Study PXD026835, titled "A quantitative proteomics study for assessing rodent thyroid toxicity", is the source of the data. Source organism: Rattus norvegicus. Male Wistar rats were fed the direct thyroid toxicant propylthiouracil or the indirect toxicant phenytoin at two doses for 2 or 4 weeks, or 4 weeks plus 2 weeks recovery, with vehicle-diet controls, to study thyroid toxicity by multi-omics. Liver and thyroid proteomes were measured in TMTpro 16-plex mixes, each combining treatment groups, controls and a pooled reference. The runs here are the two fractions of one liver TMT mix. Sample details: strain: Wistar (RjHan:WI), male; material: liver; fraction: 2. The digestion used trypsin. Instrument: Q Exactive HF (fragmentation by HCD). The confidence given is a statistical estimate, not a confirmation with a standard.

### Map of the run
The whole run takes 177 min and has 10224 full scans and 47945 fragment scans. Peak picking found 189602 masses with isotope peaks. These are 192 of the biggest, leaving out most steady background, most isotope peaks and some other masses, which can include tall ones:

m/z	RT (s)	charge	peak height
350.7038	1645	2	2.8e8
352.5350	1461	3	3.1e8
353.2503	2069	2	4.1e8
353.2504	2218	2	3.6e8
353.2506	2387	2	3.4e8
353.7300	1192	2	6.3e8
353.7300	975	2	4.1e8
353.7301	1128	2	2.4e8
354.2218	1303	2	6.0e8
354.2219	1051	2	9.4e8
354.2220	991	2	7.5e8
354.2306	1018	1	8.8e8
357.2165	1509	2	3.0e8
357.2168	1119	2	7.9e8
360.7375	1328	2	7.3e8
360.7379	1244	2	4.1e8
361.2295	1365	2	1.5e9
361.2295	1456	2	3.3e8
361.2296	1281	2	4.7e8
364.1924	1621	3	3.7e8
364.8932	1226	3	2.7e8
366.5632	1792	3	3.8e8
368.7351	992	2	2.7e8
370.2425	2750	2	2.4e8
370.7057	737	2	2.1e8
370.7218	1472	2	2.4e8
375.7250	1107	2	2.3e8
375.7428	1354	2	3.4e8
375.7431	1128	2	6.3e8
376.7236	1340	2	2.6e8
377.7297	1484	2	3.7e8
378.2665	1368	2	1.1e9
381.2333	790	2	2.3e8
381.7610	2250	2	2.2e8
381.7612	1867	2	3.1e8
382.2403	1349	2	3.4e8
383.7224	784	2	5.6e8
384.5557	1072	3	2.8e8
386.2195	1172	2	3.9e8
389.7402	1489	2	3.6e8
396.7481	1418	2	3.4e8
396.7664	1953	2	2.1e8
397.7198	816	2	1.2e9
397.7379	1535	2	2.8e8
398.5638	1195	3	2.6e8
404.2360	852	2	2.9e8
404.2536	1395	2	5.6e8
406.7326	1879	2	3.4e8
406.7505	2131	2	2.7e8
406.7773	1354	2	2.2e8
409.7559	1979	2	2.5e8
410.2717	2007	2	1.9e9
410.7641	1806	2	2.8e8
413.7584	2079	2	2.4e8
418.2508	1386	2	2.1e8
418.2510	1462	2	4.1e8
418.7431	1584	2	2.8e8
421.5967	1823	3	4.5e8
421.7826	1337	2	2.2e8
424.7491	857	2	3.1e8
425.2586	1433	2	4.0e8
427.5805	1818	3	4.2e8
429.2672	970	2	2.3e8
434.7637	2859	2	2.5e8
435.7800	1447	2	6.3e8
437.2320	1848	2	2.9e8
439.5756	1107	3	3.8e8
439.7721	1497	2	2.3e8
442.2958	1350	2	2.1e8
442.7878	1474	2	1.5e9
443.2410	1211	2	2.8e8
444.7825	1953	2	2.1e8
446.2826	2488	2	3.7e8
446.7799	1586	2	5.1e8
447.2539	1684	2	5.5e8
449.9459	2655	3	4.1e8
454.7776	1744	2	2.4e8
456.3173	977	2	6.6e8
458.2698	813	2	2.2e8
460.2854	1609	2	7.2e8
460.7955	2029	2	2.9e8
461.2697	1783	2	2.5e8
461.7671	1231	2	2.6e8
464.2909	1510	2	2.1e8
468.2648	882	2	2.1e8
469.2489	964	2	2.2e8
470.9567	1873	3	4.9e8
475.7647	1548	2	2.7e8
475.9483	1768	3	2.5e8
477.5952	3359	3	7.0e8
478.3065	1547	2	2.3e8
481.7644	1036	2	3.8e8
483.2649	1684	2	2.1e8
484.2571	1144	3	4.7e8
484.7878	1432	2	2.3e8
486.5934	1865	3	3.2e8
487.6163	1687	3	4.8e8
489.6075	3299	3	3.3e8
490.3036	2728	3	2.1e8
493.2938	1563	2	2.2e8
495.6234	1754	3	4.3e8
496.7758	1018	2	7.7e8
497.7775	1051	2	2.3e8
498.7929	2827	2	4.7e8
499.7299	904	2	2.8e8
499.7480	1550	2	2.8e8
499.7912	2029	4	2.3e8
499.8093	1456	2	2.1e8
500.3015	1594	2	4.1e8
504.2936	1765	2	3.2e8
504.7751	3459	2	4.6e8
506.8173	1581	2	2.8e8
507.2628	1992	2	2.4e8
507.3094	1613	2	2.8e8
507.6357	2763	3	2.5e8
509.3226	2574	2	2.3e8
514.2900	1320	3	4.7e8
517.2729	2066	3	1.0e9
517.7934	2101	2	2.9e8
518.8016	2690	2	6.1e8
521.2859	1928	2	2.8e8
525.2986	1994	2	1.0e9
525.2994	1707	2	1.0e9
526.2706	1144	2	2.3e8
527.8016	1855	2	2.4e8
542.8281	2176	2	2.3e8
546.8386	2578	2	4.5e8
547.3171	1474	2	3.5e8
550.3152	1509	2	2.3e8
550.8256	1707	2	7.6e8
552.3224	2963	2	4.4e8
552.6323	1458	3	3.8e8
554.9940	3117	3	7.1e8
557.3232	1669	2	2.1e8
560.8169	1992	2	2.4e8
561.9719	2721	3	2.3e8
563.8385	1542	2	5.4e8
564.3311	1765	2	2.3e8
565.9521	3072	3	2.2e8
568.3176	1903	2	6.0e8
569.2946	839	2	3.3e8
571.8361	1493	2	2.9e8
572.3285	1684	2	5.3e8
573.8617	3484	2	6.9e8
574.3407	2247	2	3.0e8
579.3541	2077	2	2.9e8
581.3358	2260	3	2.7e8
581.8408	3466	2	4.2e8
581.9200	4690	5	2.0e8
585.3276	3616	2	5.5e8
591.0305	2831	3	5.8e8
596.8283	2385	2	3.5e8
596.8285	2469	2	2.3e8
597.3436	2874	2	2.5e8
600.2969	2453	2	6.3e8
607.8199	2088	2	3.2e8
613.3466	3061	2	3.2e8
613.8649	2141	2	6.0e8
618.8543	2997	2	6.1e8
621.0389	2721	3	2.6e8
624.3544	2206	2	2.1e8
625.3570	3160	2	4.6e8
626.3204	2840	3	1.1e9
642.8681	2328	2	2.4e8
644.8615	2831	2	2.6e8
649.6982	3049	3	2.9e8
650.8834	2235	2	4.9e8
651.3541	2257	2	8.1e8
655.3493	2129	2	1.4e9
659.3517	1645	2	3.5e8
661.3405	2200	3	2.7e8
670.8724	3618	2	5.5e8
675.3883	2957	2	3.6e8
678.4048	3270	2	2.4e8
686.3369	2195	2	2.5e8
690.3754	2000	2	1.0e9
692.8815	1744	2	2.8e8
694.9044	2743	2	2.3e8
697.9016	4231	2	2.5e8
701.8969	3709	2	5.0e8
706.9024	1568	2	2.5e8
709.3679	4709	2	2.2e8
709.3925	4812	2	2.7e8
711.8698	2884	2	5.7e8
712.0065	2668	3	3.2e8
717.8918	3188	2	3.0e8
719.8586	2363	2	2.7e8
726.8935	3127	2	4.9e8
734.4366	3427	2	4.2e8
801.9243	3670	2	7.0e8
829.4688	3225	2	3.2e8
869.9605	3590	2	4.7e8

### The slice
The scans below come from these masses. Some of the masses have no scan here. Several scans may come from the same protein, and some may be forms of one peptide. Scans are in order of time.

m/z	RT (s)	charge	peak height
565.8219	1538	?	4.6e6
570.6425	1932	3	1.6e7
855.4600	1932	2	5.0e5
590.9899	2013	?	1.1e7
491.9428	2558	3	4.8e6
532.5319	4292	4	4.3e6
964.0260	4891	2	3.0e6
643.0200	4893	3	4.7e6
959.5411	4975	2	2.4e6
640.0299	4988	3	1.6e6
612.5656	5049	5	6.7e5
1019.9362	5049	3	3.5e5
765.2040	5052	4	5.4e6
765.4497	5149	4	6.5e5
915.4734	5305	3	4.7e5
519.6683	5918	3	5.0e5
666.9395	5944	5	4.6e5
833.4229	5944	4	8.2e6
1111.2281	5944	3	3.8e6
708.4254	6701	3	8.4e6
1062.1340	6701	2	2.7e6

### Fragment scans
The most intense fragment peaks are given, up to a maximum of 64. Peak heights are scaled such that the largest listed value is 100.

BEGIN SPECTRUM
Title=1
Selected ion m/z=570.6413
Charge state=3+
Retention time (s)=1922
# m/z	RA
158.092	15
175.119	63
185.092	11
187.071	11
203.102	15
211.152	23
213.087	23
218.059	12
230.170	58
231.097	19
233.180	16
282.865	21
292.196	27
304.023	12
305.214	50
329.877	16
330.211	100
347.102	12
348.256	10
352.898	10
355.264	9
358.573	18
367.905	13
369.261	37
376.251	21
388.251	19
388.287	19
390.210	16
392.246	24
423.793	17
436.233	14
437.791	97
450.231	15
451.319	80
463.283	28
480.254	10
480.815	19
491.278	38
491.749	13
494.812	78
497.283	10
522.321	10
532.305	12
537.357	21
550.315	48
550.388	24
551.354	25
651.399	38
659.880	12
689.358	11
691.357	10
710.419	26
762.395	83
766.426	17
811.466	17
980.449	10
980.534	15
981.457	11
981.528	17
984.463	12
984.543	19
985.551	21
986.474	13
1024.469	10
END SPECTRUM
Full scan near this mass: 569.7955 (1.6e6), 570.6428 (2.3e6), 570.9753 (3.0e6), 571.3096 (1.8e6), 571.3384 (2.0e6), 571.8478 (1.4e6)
Leading candidate: [+304.2071]-SASPDHTC[+57.0215]VK[+304.2071]
Certainty: 99%
Next best: -
From: medium-chain acyl-CoA ligase (Acsm1, B5DFA3)
Assigned peaks: y1 451.319 | y2 550.388 | y3 710.419 | y4 811.466 | b1 392.246 | b2 463.283 | b3 550.315 | b5 762.395 | b6^2+ 450.231 | b3-H2O 532.305 | b7-H2O^2+ 491.749 | a3 522.321 | tag ion 305.214

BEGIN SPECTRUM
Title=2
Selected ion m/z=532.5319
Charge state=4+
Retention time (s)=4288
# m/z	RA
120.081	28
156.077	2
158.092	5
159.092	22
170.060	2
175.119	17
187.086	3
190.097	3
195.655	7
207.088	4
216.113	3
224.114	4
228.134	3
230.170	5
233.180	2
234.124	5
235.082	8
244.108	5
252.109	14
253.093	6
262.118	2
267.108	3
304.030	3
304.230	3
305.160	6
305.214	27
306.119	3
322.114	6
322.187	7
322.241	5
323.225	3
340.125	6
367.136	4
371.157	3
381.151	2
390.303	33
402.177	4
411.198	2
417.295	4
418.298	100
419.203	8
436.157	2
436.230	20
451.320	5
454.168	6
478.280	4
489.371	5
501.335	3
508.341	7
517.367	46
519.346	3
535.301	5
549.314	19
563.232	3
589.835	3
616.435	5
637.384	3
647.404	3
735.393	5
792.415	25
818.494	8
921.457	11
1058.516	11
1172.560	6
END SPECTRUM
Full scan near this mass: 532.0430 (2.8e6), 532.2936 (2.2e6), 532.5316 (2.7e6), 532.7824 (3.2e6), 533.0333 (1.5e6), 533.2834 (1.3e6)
Leading candidate: [+304.2071]-IVVSDHNHEGWLNFR
Certainty: 99%
Next best: -
From: medium-chain acyl-CoA ligase (Acsm1, B5DFA3)
Assigned peaks: y1 175.119 | y2 322.187 | y3 436.230 | y4 549.314 | y5 735.393 | y6 792.415 | y7 921.457 | y8 1058.516 | y9 1172.560 | b1 418.298 | b2 517.367 | b3 616.435 | b5 818.494 | b6^2+ 478.280 | b7^2+ 535.301 | y1-NH3 158.092 | y2-NH3 305.160 | y3-NH3 419.203 | a1 390.303 | a2 489.371 | internal-GW-CO 216.113 | internal-HN-CO 224.114 | internal-LN 228.134 | internal-NF-CO 234.124 | internal-GW 244.108 | internal-HN 252.109 | internal-DH 253.093 | internal-NF 262.118 | internal-HE 267.108 | internal-SDH-H2O 322.114 | internal-SDH 340.125 | internal-DHN 367.136 | internal-NHE 381.151 | internal-SDHN 454.168 | immonium F 120.081 | immonium W 159.092 | tag ion 305.214

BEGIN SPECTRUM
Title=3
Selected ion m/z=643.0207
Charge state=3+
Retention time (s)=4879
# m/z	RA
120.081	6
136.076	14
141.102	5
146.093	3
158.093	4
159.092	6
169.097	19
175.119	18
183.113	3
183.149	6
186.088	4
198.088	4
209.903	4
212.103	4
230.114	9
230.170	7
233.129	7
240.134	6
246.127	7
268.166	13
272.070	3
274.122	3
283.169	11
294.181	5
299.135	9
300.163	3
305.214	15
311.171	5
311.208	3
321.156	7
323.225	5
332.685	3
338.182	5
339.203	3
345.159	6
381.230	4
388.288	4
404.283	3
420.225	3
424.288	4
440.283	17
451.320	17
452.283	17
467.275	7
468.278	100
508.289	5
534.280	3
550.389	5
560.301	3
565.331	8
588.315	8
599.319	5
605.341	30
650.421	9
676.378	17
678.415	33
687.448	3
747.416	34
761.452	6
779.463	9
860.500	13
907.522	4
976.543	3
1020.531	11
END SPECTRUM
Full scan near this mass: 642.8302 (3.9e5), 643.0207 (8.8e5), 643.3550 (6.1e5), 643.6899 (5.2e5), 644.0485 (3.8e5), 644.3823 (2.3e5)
Leading candidate: [+304.2071]-YPITQC[+57.0215]LAAPAVYR
Certainty: 99%
Next best: -
From: medium-chain acyl-CoA ligase (Acsm1, B5DFA3)
Assigned peaks: y1 175.119 | y2 338.182 | y4 508.289 | y5 605.341 | y6 676.378 | y7 747.416 | y8 860.500 | y9 1020.531 | b1 468.278 | b2 565.331 | b3 678.415 | b4 779.463 | b5 907.522 | y1-NH3 158.093 | y2-NH3 321.156 | y3-NH3 420.225 | y5-NH3 588.315 | b4-H2O 761.452 | a1 440.283 | a3 650.421 | internal-AP-CO 141.102 | internal-AP 169.097 | internal-TQ-H2O 212.103 | internal-TQ 230.114 | internal-AAP 240.134 | internal-C[+57.0215]L-CO 246.127 | internal-PAV 268.166 | internal-C[+57.0215]L 274.122 | internal-AAPA 311.171 | internal-APAV 339.203 | internal-C[+57.0215]LA 345.159 | immonium Y 136.076 | tag ion 305.214

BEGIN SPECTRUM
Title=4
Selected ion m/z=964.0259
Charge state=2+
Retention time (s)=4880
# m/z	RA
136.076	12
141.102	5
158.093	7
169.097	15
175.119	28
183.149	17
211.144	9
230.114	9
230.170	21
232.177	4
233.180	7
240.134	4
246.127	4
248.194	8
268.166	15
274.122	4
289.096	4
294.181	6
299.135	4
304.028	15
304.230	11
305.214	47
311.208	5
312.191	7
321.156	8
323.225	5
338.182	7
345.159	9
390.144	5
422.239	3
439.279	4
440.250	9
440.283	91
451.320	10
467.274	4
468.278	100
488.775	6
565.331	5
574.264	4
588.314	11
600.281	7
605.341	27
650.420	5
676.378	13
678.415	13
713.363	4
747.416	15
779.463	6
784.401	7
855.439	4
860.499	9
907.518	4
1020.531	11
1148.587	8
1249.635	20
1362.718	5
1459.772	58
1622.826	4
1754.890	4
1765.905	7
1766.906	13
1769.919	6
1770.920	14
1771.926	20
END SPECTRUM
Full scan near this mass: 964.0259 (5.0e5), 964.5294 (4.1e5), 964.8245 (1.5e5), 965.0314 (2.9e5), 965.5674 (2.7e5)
The same neutral mass as scan 3, in a different charge state and at about the same time. Recurring here: that scan's b5, y1, y2, y5, y6, y7, y8 and y9.
Leading candidate: [+304.2071]-YPITQC[+57.0215]LAAPAVYR
Certainty: 99%
Next best: -
From: medium-chain acyl-CoA ligase (Acsm1, B5DFA3)
Assigned peaks: y1 175.119 | y2 338.182 | y5 605.341 | y6 676.378 | y7 747.416 | y8 860.499 | y9 1020.531 | y10 1148.587 | y11 1249.635 | y12 1362.718 | y13 1459.772 | b1 468.278 | b2 565.331 | b3 678.415 | b4 779.463 | b5 907.518 | y1-NH3 158.093 | y2-NH3 321.156 | y5-NH3 588.314 | y8-NH3^2+ 422.239 | a1 440.283 | a3 650.420 | internal-AP-CO 141.102 | internal-AP 169.097 | internal-PI-CO 183.149 | internal-PI 211.144 | internal-TQ 230.114 | internal-AAP 240.134 | internal-C[+57.0215]L-CO 246.127 | internal-PAV 268.166 | internal-C[+57.0215]L 274.122 | internal-QC[+57.0215] 289.096 | internal-PIT-H2O 294.181 | internal-PIT 312.191 | internal-C[+57.0215]LA 345.159 | internal-TQC[+57.0215] 390.144 | internal-PITQ 440.250 | internal-PITQC[+57.0215] 600.281 | internal-PITQC[+57.0215]L 713.363 | immonium Y 136.076 | tag ion 305.214

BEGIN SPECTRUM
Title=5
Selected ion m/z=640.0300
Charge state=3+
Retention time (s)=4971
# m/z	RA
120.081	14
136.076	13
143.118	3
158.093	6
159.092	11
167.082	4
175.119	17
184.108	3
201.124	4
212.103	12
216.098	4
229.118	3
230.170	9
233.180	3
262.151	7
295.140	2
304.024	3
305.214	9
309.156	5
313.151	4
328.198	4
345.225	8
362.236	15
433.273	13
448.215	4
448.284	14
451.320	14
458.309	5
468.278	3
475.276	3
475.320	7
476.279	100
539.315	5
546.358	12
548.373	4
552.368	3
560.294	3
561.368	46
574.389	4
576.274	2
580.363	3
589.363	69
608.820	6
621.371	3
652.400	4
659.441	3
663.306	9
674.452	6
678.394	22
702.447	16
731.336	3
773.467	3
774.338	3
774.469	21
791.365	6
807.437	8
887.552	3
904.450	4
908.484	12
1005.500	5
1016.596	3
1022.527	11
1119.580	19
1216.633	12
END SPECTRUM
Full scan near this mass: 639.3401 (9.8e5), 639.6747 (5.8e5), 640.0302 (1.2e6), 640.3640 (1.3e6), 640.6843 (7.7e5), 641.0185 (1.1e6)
Leading candidate: [+304.2071]-GNILPPNTEGYIGIR
Certainty: 99%
Next best: -
From: medium-chain acyl-CoA ligase (Acsm1, B5DFA3)
Assigned peaks: y1 175.119 | y3 345.225 | y4 458.309 | y5 621.371 | y6 678.394 | y7 807.437 | y8 908.484 | y9 1022.527 | y10 1119.580 | y10^2+ 560.294 | y11 1216.633 | y11^2+ 608.820 | b1 362.236 | b2 476.279 | b3 589.363 | b4 702.447 | y1-NH3 158.093 | y3-NH3 328.198 | y9-NH3 1005.500 | a2 448.284 | a3 561.368 | a4 674.452 | internal-PN-CO 184.108 | internal-PN 212.103 | internal-NT 216.098 | internal-PNT-H2O 295.140 | internal-PPN 309.156 | internal-PNT 313.151 | immonium Y 136.076 | tag ion 305.214
Likely interfering peptide: [+304.2071]-QLLDLELQSQGESR, 3+, precursor 640.68. Ions: y2 262.151 | y4 448.215 | b2 546.358 | y5 576.274 | b3 659.441 | y6 663.306 | b4 774.469 | y7 791.365 | b5 887.552 | y8 904.450 | b6 1016.596

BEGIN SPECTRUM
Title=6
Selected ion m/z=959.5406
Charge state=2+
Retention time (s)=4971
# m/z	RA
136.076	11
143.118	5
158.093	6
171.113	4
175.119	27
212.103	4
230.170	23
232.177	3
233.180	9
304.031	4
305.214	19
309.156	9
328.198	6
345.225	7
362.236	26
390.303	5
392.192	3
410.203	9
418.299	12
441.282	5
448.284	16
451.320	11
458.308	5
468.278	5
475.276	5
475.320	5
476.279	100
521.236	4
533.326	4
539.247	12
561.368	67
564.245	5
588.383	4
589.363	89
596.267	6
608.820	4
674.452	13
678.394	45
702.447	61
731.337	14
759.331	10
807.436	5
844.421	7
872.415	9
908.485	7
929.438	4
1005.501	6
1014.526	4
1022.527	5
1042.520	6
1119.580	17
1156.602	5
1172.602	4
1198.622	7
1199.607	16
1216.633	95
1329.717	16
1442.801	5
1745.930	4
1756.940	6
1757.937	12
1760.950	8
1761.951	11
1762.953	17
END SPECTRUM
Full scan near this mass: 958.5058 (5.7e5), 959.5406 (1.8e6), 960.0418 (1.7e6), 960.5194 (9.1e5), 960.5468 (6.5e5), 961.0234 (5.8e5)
The same neutral mass as scan 5, in a different charge state and at about the same time. Recurring here: that scan's y4, y6, y7, y8, y9, y10, y11 and y11^2+.
Leading candidate: [+304.2071]-GNILPPNTEGYIGIR
Certainty: 99%
Next best: -
From: medium-chain acyl-CoA ligase (Acsm1, B5DFA3)
Assigned peaks: y1 175.119 | y3 345.225 | y4 458.308 | y6 678.394 | y7 807.436 | y8 908.485 | y9 1022.527 | y10 1119.580 | y11 1216.633 | y11^2+ 608.820 | y12 1329.717 | y13 1442.801 | b1 362.236 | b2 476.279 | b3 589.363 | b4 702.447 | y1-NH3 158.093 | y3-NH3 328.198 | y4-NH3 441.282 | y9-NH3 1005.501 | y11-H2O 1198.622 | y11-NH3 1199.607 | a2 448.284 | a3 561.368 | a4 674.452 | internal-IG-CO 143.118 | internal-IG 171.113 | internal-PN 212.103 | internal-PPN 309.156 | internal-PPNT 410.203 | internal-PPNTE 539.247 | internal-PPNTEG 596.267 | immonium Y 136.076 | tag ion 305.214

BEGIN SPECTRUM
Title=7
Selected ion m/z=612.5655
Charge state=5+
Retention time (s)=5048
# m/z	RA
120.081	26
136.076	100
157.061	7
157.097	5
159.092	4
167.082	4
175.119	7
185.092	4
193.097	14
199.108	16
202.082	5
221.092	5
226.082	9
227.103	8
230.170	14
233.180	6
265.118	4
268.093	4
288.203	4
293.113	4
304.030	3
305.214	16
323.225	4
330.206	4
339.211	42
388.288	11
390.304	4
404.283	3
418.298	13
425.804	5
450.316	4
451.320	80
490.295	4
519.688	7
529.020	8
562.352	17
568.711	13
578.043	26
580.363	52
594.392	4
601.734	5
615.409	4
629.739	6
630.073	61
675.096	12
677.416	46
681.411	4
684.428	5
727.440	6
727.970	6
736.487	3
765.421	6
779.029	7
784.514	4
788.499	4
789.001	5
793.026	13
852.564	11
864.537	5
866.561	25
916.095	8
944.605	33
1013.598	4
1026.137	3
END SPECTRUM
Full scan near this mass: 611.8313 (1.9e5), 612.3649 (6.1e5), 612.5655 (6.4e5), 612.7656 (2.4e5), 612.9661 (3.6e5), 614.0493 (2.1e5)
Leading candidate: [+304.2071]-IK[+304.2071]PTRPLGLFVGYENSPEK[+304.2071] as its M+1 isotope
Certainty: 99%
Next best: -
From: medium-chain acyl-CoA ligase (Acsm1, B5DFA3)
Assigned peaks: y1 451.320 | y2 580.363 | y3 677.416 | y3^2+ 339.211 | b1 418.298 | b2^2+ 425.804 | b8^2+ 736.487 | b9^2+ 793.026 | b9^3+ 529.020 | b10^2+ 866.561 | b10^3+ 578.043 | b11^2+ 916.095 | b12^2+ 944.605 | b12^3+ 630.073 | b13^2+ 1026.137 | b13^3+ 684.428 | b14^3+ 727.440 | y2-H2O 562.352 | y3-H2O^2+ 330.206 | b5-NH3^2+ 594.392 | b8-NH3^2+ 727.970 | b9-NH3^2+ 784.514 | a1 390.304 | internal-VG 157.097 | internal-SP-H2O 167.082 | internal-SP 185.092 | internal-GY-CO 193.097 | internal-PT 199.108 | internal-NS 202.082 | internal-GY 221.092 | internal-PE 227.103 | internal-YE-CO 265.118 | internal-YE 293.113 | immonium F 120.081 | immonium Y 136.076 | tag ion 305.214

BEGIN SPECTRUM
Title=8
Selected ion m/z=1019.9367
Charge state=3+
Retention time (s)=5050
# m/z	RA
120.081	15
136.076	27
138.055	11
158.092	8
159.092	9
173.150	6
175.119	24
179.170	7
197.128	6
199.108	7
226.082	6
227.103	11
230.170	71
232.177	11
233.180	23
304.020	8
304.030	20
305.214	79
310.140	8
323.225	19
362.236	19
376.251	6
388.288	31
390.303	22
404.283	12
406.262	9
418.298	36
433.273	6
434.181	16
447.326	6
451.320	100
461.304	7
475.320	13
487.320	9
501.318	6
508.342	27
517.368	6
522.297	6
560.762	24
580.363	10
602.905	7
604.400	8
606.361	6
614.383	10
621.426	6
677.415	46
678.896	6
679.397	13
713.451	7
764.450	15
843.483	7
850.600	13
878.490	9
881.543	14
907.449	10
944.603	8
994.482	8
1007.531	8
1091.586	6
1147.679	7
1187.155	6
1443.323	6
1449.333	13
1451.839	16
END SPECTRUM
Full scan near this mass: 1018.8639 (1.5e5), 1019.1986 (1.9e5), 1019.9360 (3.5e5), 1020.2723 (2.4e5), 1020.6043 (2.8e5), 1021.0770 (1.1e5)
Leading candidate: [+304.2071]-IK[+304.2071]PTRPLGLFVGYENSPEK[+304.2071]
Certainty: 99%
Next best: -
From: medium-chain acyl-CoA ligase (Acsm1, B5DFA3)
Assigned peaks: y1 451.320 | y2 580.363 | y3 677.415 | y4 764.450 | y5 878.490 | y6 1007.531 | b1 418.298 | b2 850.600 | b5^2+ 602.905 | b12^2+ 944.603 | b15^2+ 1147.679 | a1 390.303 | immonium F 120.081 | immonium Y 136.076 | tag ion 305.214

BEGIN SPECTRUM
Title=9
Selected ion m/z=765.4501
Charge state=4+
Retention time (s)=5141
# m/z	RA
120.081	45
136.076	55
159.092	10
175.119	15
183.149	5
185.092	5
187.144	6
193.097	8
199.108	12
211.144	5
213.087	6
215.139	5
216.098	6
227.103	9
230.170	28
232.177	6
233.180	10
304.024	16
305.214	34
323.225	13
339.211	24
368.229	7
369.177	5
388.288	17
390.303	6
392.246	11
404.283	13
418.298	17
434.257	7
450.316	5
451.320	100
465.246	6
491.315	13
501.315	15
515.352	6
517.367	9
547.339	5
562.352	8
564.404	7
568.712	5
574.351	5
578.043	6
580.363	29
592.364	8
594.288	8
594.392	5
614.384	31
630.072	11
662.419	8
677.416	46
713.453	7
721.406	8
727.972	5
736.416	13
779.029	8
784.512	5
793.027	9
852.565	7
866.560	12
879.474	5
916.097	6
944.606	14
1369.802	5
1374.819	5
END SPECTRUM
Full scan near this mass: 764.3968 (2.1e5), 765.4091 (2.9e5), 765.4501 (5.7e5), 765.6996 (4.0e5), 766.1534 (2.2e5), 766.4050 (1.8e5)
Against scan 8, this peptide measures about 0.98 Da heavier. The peaks in common include scan 8's b1, b12^2+, y1, y2 and y3. Moved by the same mass: that scan's y5 to 879.474.
Leading candidate: [+304.2071]-IK[+304.2071]PTRPLGLFVGYEN[+0.9840]SPEK[+304.2071]
Certainty: 80%
Next best: -
From: medium-chain acyl-CoA ligase (Acsm1, B5DFA3), if the peptide is right
Assigned peaks: y1 451.320 | y2 580.363 | y3 677.416 | y3^2+ 339.211 | y5 879.474 | b1 418.298 | b9^2+ 793.027 | b10^2+ 866.560 | b10^3+ 578.043 | b11^2+ 916.097 | b12^2+ 944.606 | b12^3+ 630.072 | y2-H2O 562.352 | b5-NH3^2+ 594.392 | b8-NH3^2+ 727.972 | b9-NH3^2+ 784.512 | a1 390.303 | internal-PL-CO 183.149 | internal-SP 185.092 | internal-PT 199.108 | internal-PL 211.144 | internal-PE 227.103 | immonium F 120.081 | immonium Y 136.076 | tag ion 305.214

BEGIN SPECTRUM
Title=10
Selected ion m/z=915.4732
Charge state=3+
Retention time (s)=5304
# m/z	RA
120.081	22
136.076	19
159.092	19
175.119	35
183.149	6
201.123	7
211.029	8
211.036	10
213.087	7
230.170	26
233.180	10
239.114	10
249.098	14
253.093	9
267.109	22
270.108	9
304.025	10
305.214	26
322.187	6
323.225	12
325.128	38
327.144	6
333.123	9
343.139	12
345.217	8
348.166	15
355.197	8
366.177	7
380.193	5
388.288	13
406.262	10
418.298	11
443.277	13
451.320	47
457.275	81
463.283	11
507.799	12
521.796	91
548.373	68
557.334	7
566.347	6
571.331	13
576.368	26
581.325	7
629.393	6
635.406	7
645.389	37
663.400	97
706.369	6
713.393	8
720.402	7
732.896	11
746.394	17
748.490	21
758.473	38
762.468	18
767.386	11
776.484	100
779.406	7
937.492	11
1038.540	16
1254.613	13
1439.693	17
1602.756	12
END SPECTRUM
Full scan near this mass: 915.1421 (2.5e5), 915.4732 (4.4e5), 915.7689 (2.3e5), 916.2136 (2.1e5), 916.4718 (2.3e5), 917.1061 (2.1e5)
Leading candidate: [+304.2071]-TGLSIHEVYGQSETGITC[+57.0215]AIFR as its M+1 isotope
Certainty: 99%
Next best: -
From: medium-chain acyl-CoA ligase (Acsm1, B5DFA3)
Assigned peaks: y1 175.119 | y2 322.187 | y6 767.386 | y8 937.492 | y9 1038.540 | y11 1254.613 | y13 1439.693 | y14 1602.756 | b1 406.262 | b2 463.283 | b3 576.368 | b4 663.400 | b5 776.484 | b6^2+ 457.275 | b7^2+ 521.796 | b8^2+ 571.331 | b4-H2O 645.389 | b5-H2O 758.473 | a3 548.373 | a4 635.406 | a5 748.490 | internal-LS 201.123 | internal-HE-CO 239.114 | internal-HE-H2O 249.098 | internal-HE 267.109 | internal-TC[+57.0215]A 333.123 | internal-HEV-H2O 348.166 | internal-HEV 366.177 | internal-IHE 380.193 | immonium F 120.081 | immonium Y 136.076 | tag ion 305.214

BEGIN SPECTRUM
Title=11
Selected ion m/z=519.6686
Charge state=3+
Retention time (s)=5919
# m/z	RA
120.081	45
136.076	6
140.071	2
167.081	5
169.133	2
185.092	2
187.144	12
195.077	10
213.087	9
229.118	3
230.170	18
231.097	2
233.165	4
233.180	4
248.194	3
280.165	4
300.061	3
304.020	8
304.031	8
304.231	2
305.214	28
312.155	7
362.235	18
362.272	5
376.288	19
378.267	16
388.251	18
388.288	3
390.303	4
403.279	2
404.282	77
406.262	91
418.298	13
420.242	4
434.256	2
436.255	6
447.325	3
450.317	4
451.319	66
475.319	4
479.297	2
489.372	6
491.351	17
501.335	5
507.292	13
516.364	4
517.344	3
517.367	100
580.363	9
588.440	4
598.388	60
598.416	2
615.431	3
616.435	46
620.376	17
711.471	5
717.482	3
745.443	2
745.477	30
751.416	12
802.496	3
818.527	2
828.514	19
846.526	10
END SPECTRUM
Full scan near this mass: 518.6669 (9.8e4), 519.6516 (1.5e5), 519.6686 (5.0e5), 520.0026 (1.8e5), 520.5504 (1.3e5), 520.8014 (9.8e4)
Leading candidate: [+304.2071]-VIVETLFK[+304.2071]
Certainty: 99%
Next best: -
From: medium-chain acyl-CoA ligase (Acsm1, B5DFA3)
Assigned peaks: y1 451.319 | y2 598.388 | y3 711.471 | b1 404.282 | b2 517.367 | b3 616.435 | b4 745.477 | b5 846.526 | b5-H2O 828.514 | a1 376.288 | a2 489.372 | a3 588.440 | a4 717.482 | a5 818.527 | internal-ET-H2O 213.087 | internal-VE 229.118 | internal-ET 231.097 | immonium F 120.081 | tag ion 305.214

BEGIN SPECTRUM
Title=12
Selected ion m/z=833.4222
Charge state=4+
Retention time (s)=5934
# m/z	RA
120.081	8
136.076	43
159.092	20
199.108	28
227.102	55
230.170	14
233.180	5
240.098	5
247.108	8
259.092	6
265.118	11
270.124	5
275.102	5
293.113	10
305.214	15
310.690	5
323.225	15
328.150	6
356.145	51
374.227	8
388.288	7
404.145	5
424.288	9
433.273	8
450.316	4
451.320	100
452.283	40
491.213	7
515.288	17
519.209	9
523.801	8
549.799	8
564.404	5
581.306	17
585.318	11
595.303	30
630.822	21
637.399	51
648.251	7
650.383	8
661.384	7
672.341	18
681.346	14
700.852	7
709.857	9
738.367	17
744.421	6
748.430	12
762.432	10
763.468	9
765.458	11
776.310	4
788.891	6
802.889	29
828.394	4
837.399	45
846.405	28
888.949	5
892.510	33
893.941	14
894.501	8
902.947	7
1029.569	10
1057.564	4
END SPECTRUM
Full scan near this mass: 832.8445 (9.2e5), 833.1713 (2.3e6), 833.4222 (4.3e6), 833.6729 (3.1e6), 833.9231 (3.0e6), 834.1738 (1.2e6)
Leading candidate: [+304.2071]-FPTLEHC[+57.0215]ATGGESLLPEEYEQWK[+304.2071] as its M+1 isotope
Certainty: 99%
Next best: -
From: medium-chain acyl-CoA ligase (Acsm1, B5DFA3)
Assigned peaks: y1 451.320 | y2 637.399 | y3 765.458 | y4 894.501 | y5 1057.564 | b1 452.283 | b3 650.383 | b4 763.468 | b5 892.510 | b6 1029.569 | b6^2+ 515.288 | b7^2+ 595.303 | b8^2+ 630.822 | b9^2+ 681.346 | b10^2+ 709.857 | b11^2+ 738.367 | b12^2+ 802.889 | b13^2+ 846.405 | b14^2+ 902.947 | y2-NH3^2+ 310.690 | y3-NH3 748.430 | b9-H2O^2+ 672.341 | b10-H2O^2+ 700.852 | b13-H2O^2+ 837.399 | b14-H2O^2+ 893.941 | a1 424.288 | internal-PT 199.108 | internal-PE 227.102 | internal-EE 259.092 | internal-EY-CO 265.118 | internal-EY-H2O 275.102 | internal-EY 293.113 | internal-PEE 356.145 | internal-PEEY 519.209 | internal-PEEYE 648.251 | internal-PEEYEQ 776.310 | immonium F 120.081 | immonium Y 136.076 | immonium W 159.092 | tag ion 305.214

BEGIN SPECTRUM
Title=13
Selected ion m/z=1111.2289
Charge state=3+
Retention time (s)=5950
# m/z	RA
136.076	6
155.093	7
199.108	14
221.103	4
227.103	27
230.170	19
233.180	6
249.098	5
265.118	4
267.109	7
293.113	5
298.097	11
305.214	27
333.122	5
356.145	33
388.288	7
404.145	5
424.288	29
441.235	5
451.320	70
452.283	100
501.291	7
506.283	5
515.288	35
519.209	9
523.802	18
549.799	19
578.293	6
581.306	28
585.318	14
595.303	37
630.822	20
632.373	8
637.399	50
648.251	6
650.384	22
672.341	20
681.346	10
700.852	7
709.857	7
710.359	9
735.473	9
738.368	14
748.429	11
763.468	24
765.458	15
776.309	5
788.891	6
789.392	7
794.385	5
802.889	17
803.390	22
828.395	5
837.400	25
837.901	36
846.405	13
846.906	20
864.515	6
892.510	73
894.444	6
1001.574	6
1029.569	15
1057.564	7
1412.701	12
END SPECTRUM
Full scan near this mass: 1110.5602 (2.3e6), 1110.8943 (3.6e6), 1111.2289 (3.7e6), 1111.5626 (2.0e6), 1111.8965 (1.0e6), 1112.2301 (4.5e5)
Leading candidate: [+304.2071]-FPTLEHC[+57.0215]ATGGESLLPEEYEQWK[+304.2071] as its M+2 isotope
Certainty: 99%
Next best: -
From: medium-chain acyl-CoA ligase (Acsm1, B5DFA3)
Assigned peaks: y1 451.320 | y2 637.399 | y3 765.458 | y5 1057.564 | y8 1412.701 | b1 452.283 | b3 650.384 | b4 763.468 | b5 892.510 | b6 1029.569 | b6^2+ 515.288 | b7^2+ 595.303 | b8^2+ 630.822 | b9^2+ 681.346 | b10^2+ 709.857 | b11^2+ 738.368 | b12^2+ 802.889 | b13^2+ 846.405 | y3-NH3 748.429 | b3-H2O 632.373 | b6-H2O^2+ 506.283 | b9-H2O^2+ 672.341 | b10-H2O^2+ 700.852 | b13-H2O^2+ 837.400 | a1 424.288 | a4 735.473 | a5 864.515 | a6 1001.574 | internal-PT 199.108 | internal-PE 227.103 | internal-EH-H2O 249.098 | internal-EY-CO 265.118 | internal-EH 267.109 | internal-EY 293.113 | internal-HC[+57.0215] 298.097 | internal-C[+57.0215]AT 333.122 | internal-PEE 356.145 | internal-PTLE 441.235 | internal-PEEY 519.209 | internal-PTLEH 578.293 | internal-PEEYE 648.251 | internal-PEEYEQ 776.309 | immonium Y 136.076 | tag ion 305.214 | b10^2+ M+1 710.359 | b12^2+ M+1 803.390 | b13-H2O^2+ M+1 837.901 | b13^2+ M+1 846.906

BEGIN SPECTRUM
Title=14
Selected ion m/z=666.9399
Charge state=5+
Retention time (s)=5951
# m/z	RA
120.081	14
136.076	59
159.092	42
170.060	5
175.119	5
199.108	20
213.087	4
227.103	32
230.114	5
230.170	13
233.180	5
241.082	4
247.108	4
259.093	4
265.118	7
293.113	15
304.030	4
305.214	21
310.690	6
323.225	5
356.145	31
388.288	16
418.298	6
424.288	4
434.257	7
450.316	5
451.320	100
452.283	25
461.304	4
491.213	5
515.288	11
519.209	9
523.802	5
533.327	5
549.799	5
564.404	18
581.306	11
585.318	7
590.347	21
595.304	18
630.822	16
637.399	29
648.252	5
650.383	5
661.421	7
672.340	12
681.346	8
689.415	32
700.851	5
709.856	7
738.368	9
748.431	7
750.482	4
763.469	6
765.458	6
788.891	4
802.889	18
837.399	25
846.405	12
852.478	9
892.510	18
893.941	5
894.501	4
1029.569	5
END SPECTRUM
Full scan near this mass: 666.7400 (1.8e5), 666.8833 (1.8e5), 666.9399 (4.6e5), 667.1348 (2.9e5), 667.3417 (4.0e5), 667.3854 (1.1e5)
Leading candidate: [+304.2071]-FPTLEHC[+57.0215]ATGGESLLPEEYEQWK[+304.2071] as its M+1 isotope
Certainty: 99%
Next best: -
From: medium-chain acyl-CoA ligase (Acsm1, B5DFA3)
Assigned peaks: y1 451.320 | y2 637.399 | y3 765.458 | y4 894.501 | b1 452.283 | b3 650.383 | b4 763.469 | b5 892.510 | b6 1029.569 | b6^2+ 515.288 | b7^2+ 595.304 | b8^2+ 630.822 | b9^2+ 681.346 | b10^2+ 709.856 | b11^2+ 738.368 | b12^2+ 802.889 | b13^2+ 846.405 | y2-NH3^2+ 310.690 | y3-NH3 748.431 | b9-H2O^2+ 672.340 | b10-H2O^2+ 700.851 | b13-H2O^2+ 837.399 | b14-H2O^2+ 893.941 | a1 424.288 | internal-PT 199.108 | internal-PE 227.103 | internal-ATG 230.114 | internal-EE-H2O 241.082 | internal-EE 259.093 | internal-EY-CO 265.118 | internal-EY 293.113 | internal-PEE 356.145 | internal-PEEY 519.209 | internal-PEEYE 648.252 | immonium F 120.081 | immonium Y 136.076 | immonium W 159.092 | tag ion 305.214

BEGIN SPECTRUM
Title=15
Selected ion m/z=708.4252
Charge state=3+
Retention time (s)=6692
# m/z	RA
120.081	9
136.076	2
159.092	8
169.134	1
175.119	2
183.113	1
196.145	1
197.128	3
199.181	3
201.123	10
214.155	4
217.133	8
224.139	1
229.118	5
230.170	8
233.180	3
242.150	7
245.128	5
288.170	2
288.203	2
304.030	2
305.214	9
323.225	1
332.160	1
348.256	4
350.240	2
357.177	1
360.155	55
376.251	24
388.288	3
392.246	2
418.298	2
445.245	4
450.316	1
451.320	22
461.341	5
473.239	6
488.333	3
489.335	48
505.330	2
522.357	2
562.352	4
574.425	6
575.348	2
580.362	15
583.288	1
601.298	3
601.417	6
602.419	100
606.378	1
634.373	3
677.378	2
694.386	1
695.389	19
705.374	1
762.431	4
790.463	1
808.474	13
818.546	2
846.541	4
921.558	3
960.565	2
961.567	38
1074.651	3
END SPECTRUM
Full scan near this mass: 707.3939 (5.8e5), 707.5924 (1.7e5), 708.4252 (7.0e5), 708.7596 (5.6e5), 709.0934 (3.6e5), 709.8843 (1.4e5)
Leading candidate: [+304.2071]-AILPFDIQIIDEK[+304.2071]
Certainty: 99%
Next best: -
From: medium-chain acyl-CoA ligase (Acsm1, B5DFA3)
Assigned peaks: y1 451.320 | y2 580.362 | y3 695.389 | y4 808.474 | y5 921.558 | b1 376.251 | b2 489.335 | b3 602.419 | b5 846.541 | b6 961.567 | b7 1074.651 | y2-H2O 562.352 | y3-H2O 677.378 | y4-H2O 790.463 | a1 348.256 | a2 461.341 | a3 574.425 | a5 818.546 | internal-DI-CO 201.123 | internal-IQ-CO 214.155 | internal-PF-CO 217.133 | internal-DI 229.118 | internal-IQ 242.150 | internal-PF 245.128 | internal-DIQ 357.177 | internal-PFD 360.155 | internal-LPFD 473.239 | internal-PFDIQ 601.298 | immonium F 120.081 | tag ion 305.214

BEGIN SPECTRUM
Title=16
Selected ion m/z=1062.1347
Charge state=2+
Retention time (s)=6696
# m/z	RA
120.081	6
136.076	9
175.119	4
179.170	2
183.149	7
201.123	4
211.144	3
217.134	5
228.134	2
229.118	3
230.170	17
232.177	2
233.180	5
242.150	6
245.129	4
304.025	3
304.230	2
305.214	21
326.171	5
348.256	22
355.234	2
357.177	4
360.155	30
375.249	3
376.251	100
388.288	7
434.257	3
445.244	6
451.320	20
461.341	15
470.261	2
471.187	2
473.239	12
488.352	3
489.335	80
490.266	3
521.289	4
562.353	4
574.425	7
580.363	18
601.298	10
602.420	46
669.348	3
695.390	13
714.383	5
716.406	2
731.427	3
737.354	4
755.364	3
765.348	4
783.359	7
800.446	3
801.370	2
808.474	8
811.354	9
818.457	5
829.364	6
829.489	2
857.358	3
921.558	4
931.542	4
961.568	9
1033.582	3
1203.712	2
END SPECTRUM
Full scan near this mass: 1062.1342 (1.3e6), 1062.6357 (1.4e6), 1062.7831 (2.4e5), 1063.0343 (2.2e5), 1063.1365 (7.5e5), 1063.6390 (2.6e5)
Same neutral mass as scan 15, in a different charge state and at about the same time. Shared peaks include that scan's b2, b3, b6, y1, y2, y3, y4 and y5.
Leading candidate: [+304.2071]-AILPFDIQIIDEK[+304.2071]
Certainty: 99%
Next best: -
From: medium-chain acyl-CoA ligase (Acsm1, B5DFA3)
Assigned peaks: y1 451.320 | y2 580.363 | y3 695.390 | y4 808.474 | y5 921.558 | b1 376.251 | b2 489.335 | b3 602.420 | b6 961.568 | y2-H2O 562.353 | a1 348.256 | a2 461.341 | a3 574.425 | internal-LP-CO 183.149 | internal-DI-CO 201.123 | internal-LP 211.144 | internal-PF-CO 217.134 | internal-DI 229.118 | internal-IQ 242.150 | internal-PF 245.129 | internal-IQI 355.234 | internal-DIQ 357.177 | internal-PFD 360.155 | internal-DIQI 470.261 | internal-LPFD 473.239 | internal-PFDIQ 601.298 | internal-PFDIQI 714.383 | immonium F 120.081 | tag ion 305.214

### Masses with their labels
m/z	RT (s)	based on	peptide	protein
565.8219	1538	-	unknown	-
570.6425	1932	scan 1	[+304.2071]-SASPDHTC[+57.0215]VK[+304.2071]	Acsm1
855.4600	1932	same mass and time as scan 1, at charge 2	[+304.2071]-SASPDHTC[+57.0215]VK[+304.2071]	Acsm1
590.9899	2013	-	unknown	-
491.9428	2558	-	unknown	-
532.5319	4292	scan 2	[+304.2071]-IVVSDHNHEGWLNFR	Acsm1
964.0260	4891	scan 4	[+304.2071]-YPITQC[+57.0215]LAAPAVYR	Acsm1
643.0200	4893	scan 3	[+304.2071]-YPITQC[+57.0215]LAAPAVYR	Acsm1
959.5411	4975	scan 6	[+304.2071]-GNILPPNTEGYIGIR	Acsm1
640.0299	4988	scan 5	[+304.2071]-GNILPPNTEGYIGIR	Acsm1
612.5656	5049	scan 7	[+304.2071]-IK[+304.2071]PTRPLGLFVGYENSPEK[+304.2071] as its M+1 isotope	Acsm1
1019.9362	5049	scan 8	[+304.2071]-IK[+304.2071]PTRPLGLFVGYENSPEK[+304.2071]	Acsm1
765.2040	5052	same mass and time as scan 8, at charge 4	[+304.2071]-IK[+304.2071]PTRPLGLFVGYENSPEK[+304.2071]	Acsm1
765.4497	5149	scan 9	[+304.2071]-IK[+304.2071]PTRPLGLFVGYEN[+0.9840]SPEK[+304.2071] (uncertain)	Acsm1, if the peptide is right
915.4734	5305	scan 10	[+304.2071]-TGLSIHEVYGQSETGITC[+57.0215]AIFR as its M+1 isotope	Acsm1
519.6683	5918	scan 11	[+304.2071]-VIVETLFK[+304.2071]	Acsm1
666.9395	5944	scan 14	[+304.2071]-FPTLEHC[+57.0215]ATGGESLLPEEYEQWK[+304.2071] as its M+1 isotope	Acsm1
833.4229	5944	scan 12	[+304.2071]-FPTLEHC[+57.0215]ATGGESLLPEEYEQWK[+304.2071] as its M+1 isotope	Acsm1
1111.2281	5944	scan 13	[+304.2071]-FPTLEHC[+57.0215]ATGGESLLPEEYEQWK[+304.2071] as its M+2 isotope	Acsm1
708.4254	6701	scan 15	[+304.2071]-AILPFDIQIIDEK[+304.2071]	Acsm1
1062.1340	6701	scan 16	[+304.2071]-AILPFDIQIIDEK[+304.2071]	Acsm1

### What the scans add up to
- Scans 1, 2, 3, 4, 5, 6, 7, 8, 10, 11, 12, 13, 14, 15 and 16: 9 peptides of medium-chain acyl-CoA ligase (Acsm1, B5DFA3). These scans cover residues 186-200, 205-214, 301-322, 334-356, 359-380 and 392-438 of its 577 residues. Scan 9 may belong here too.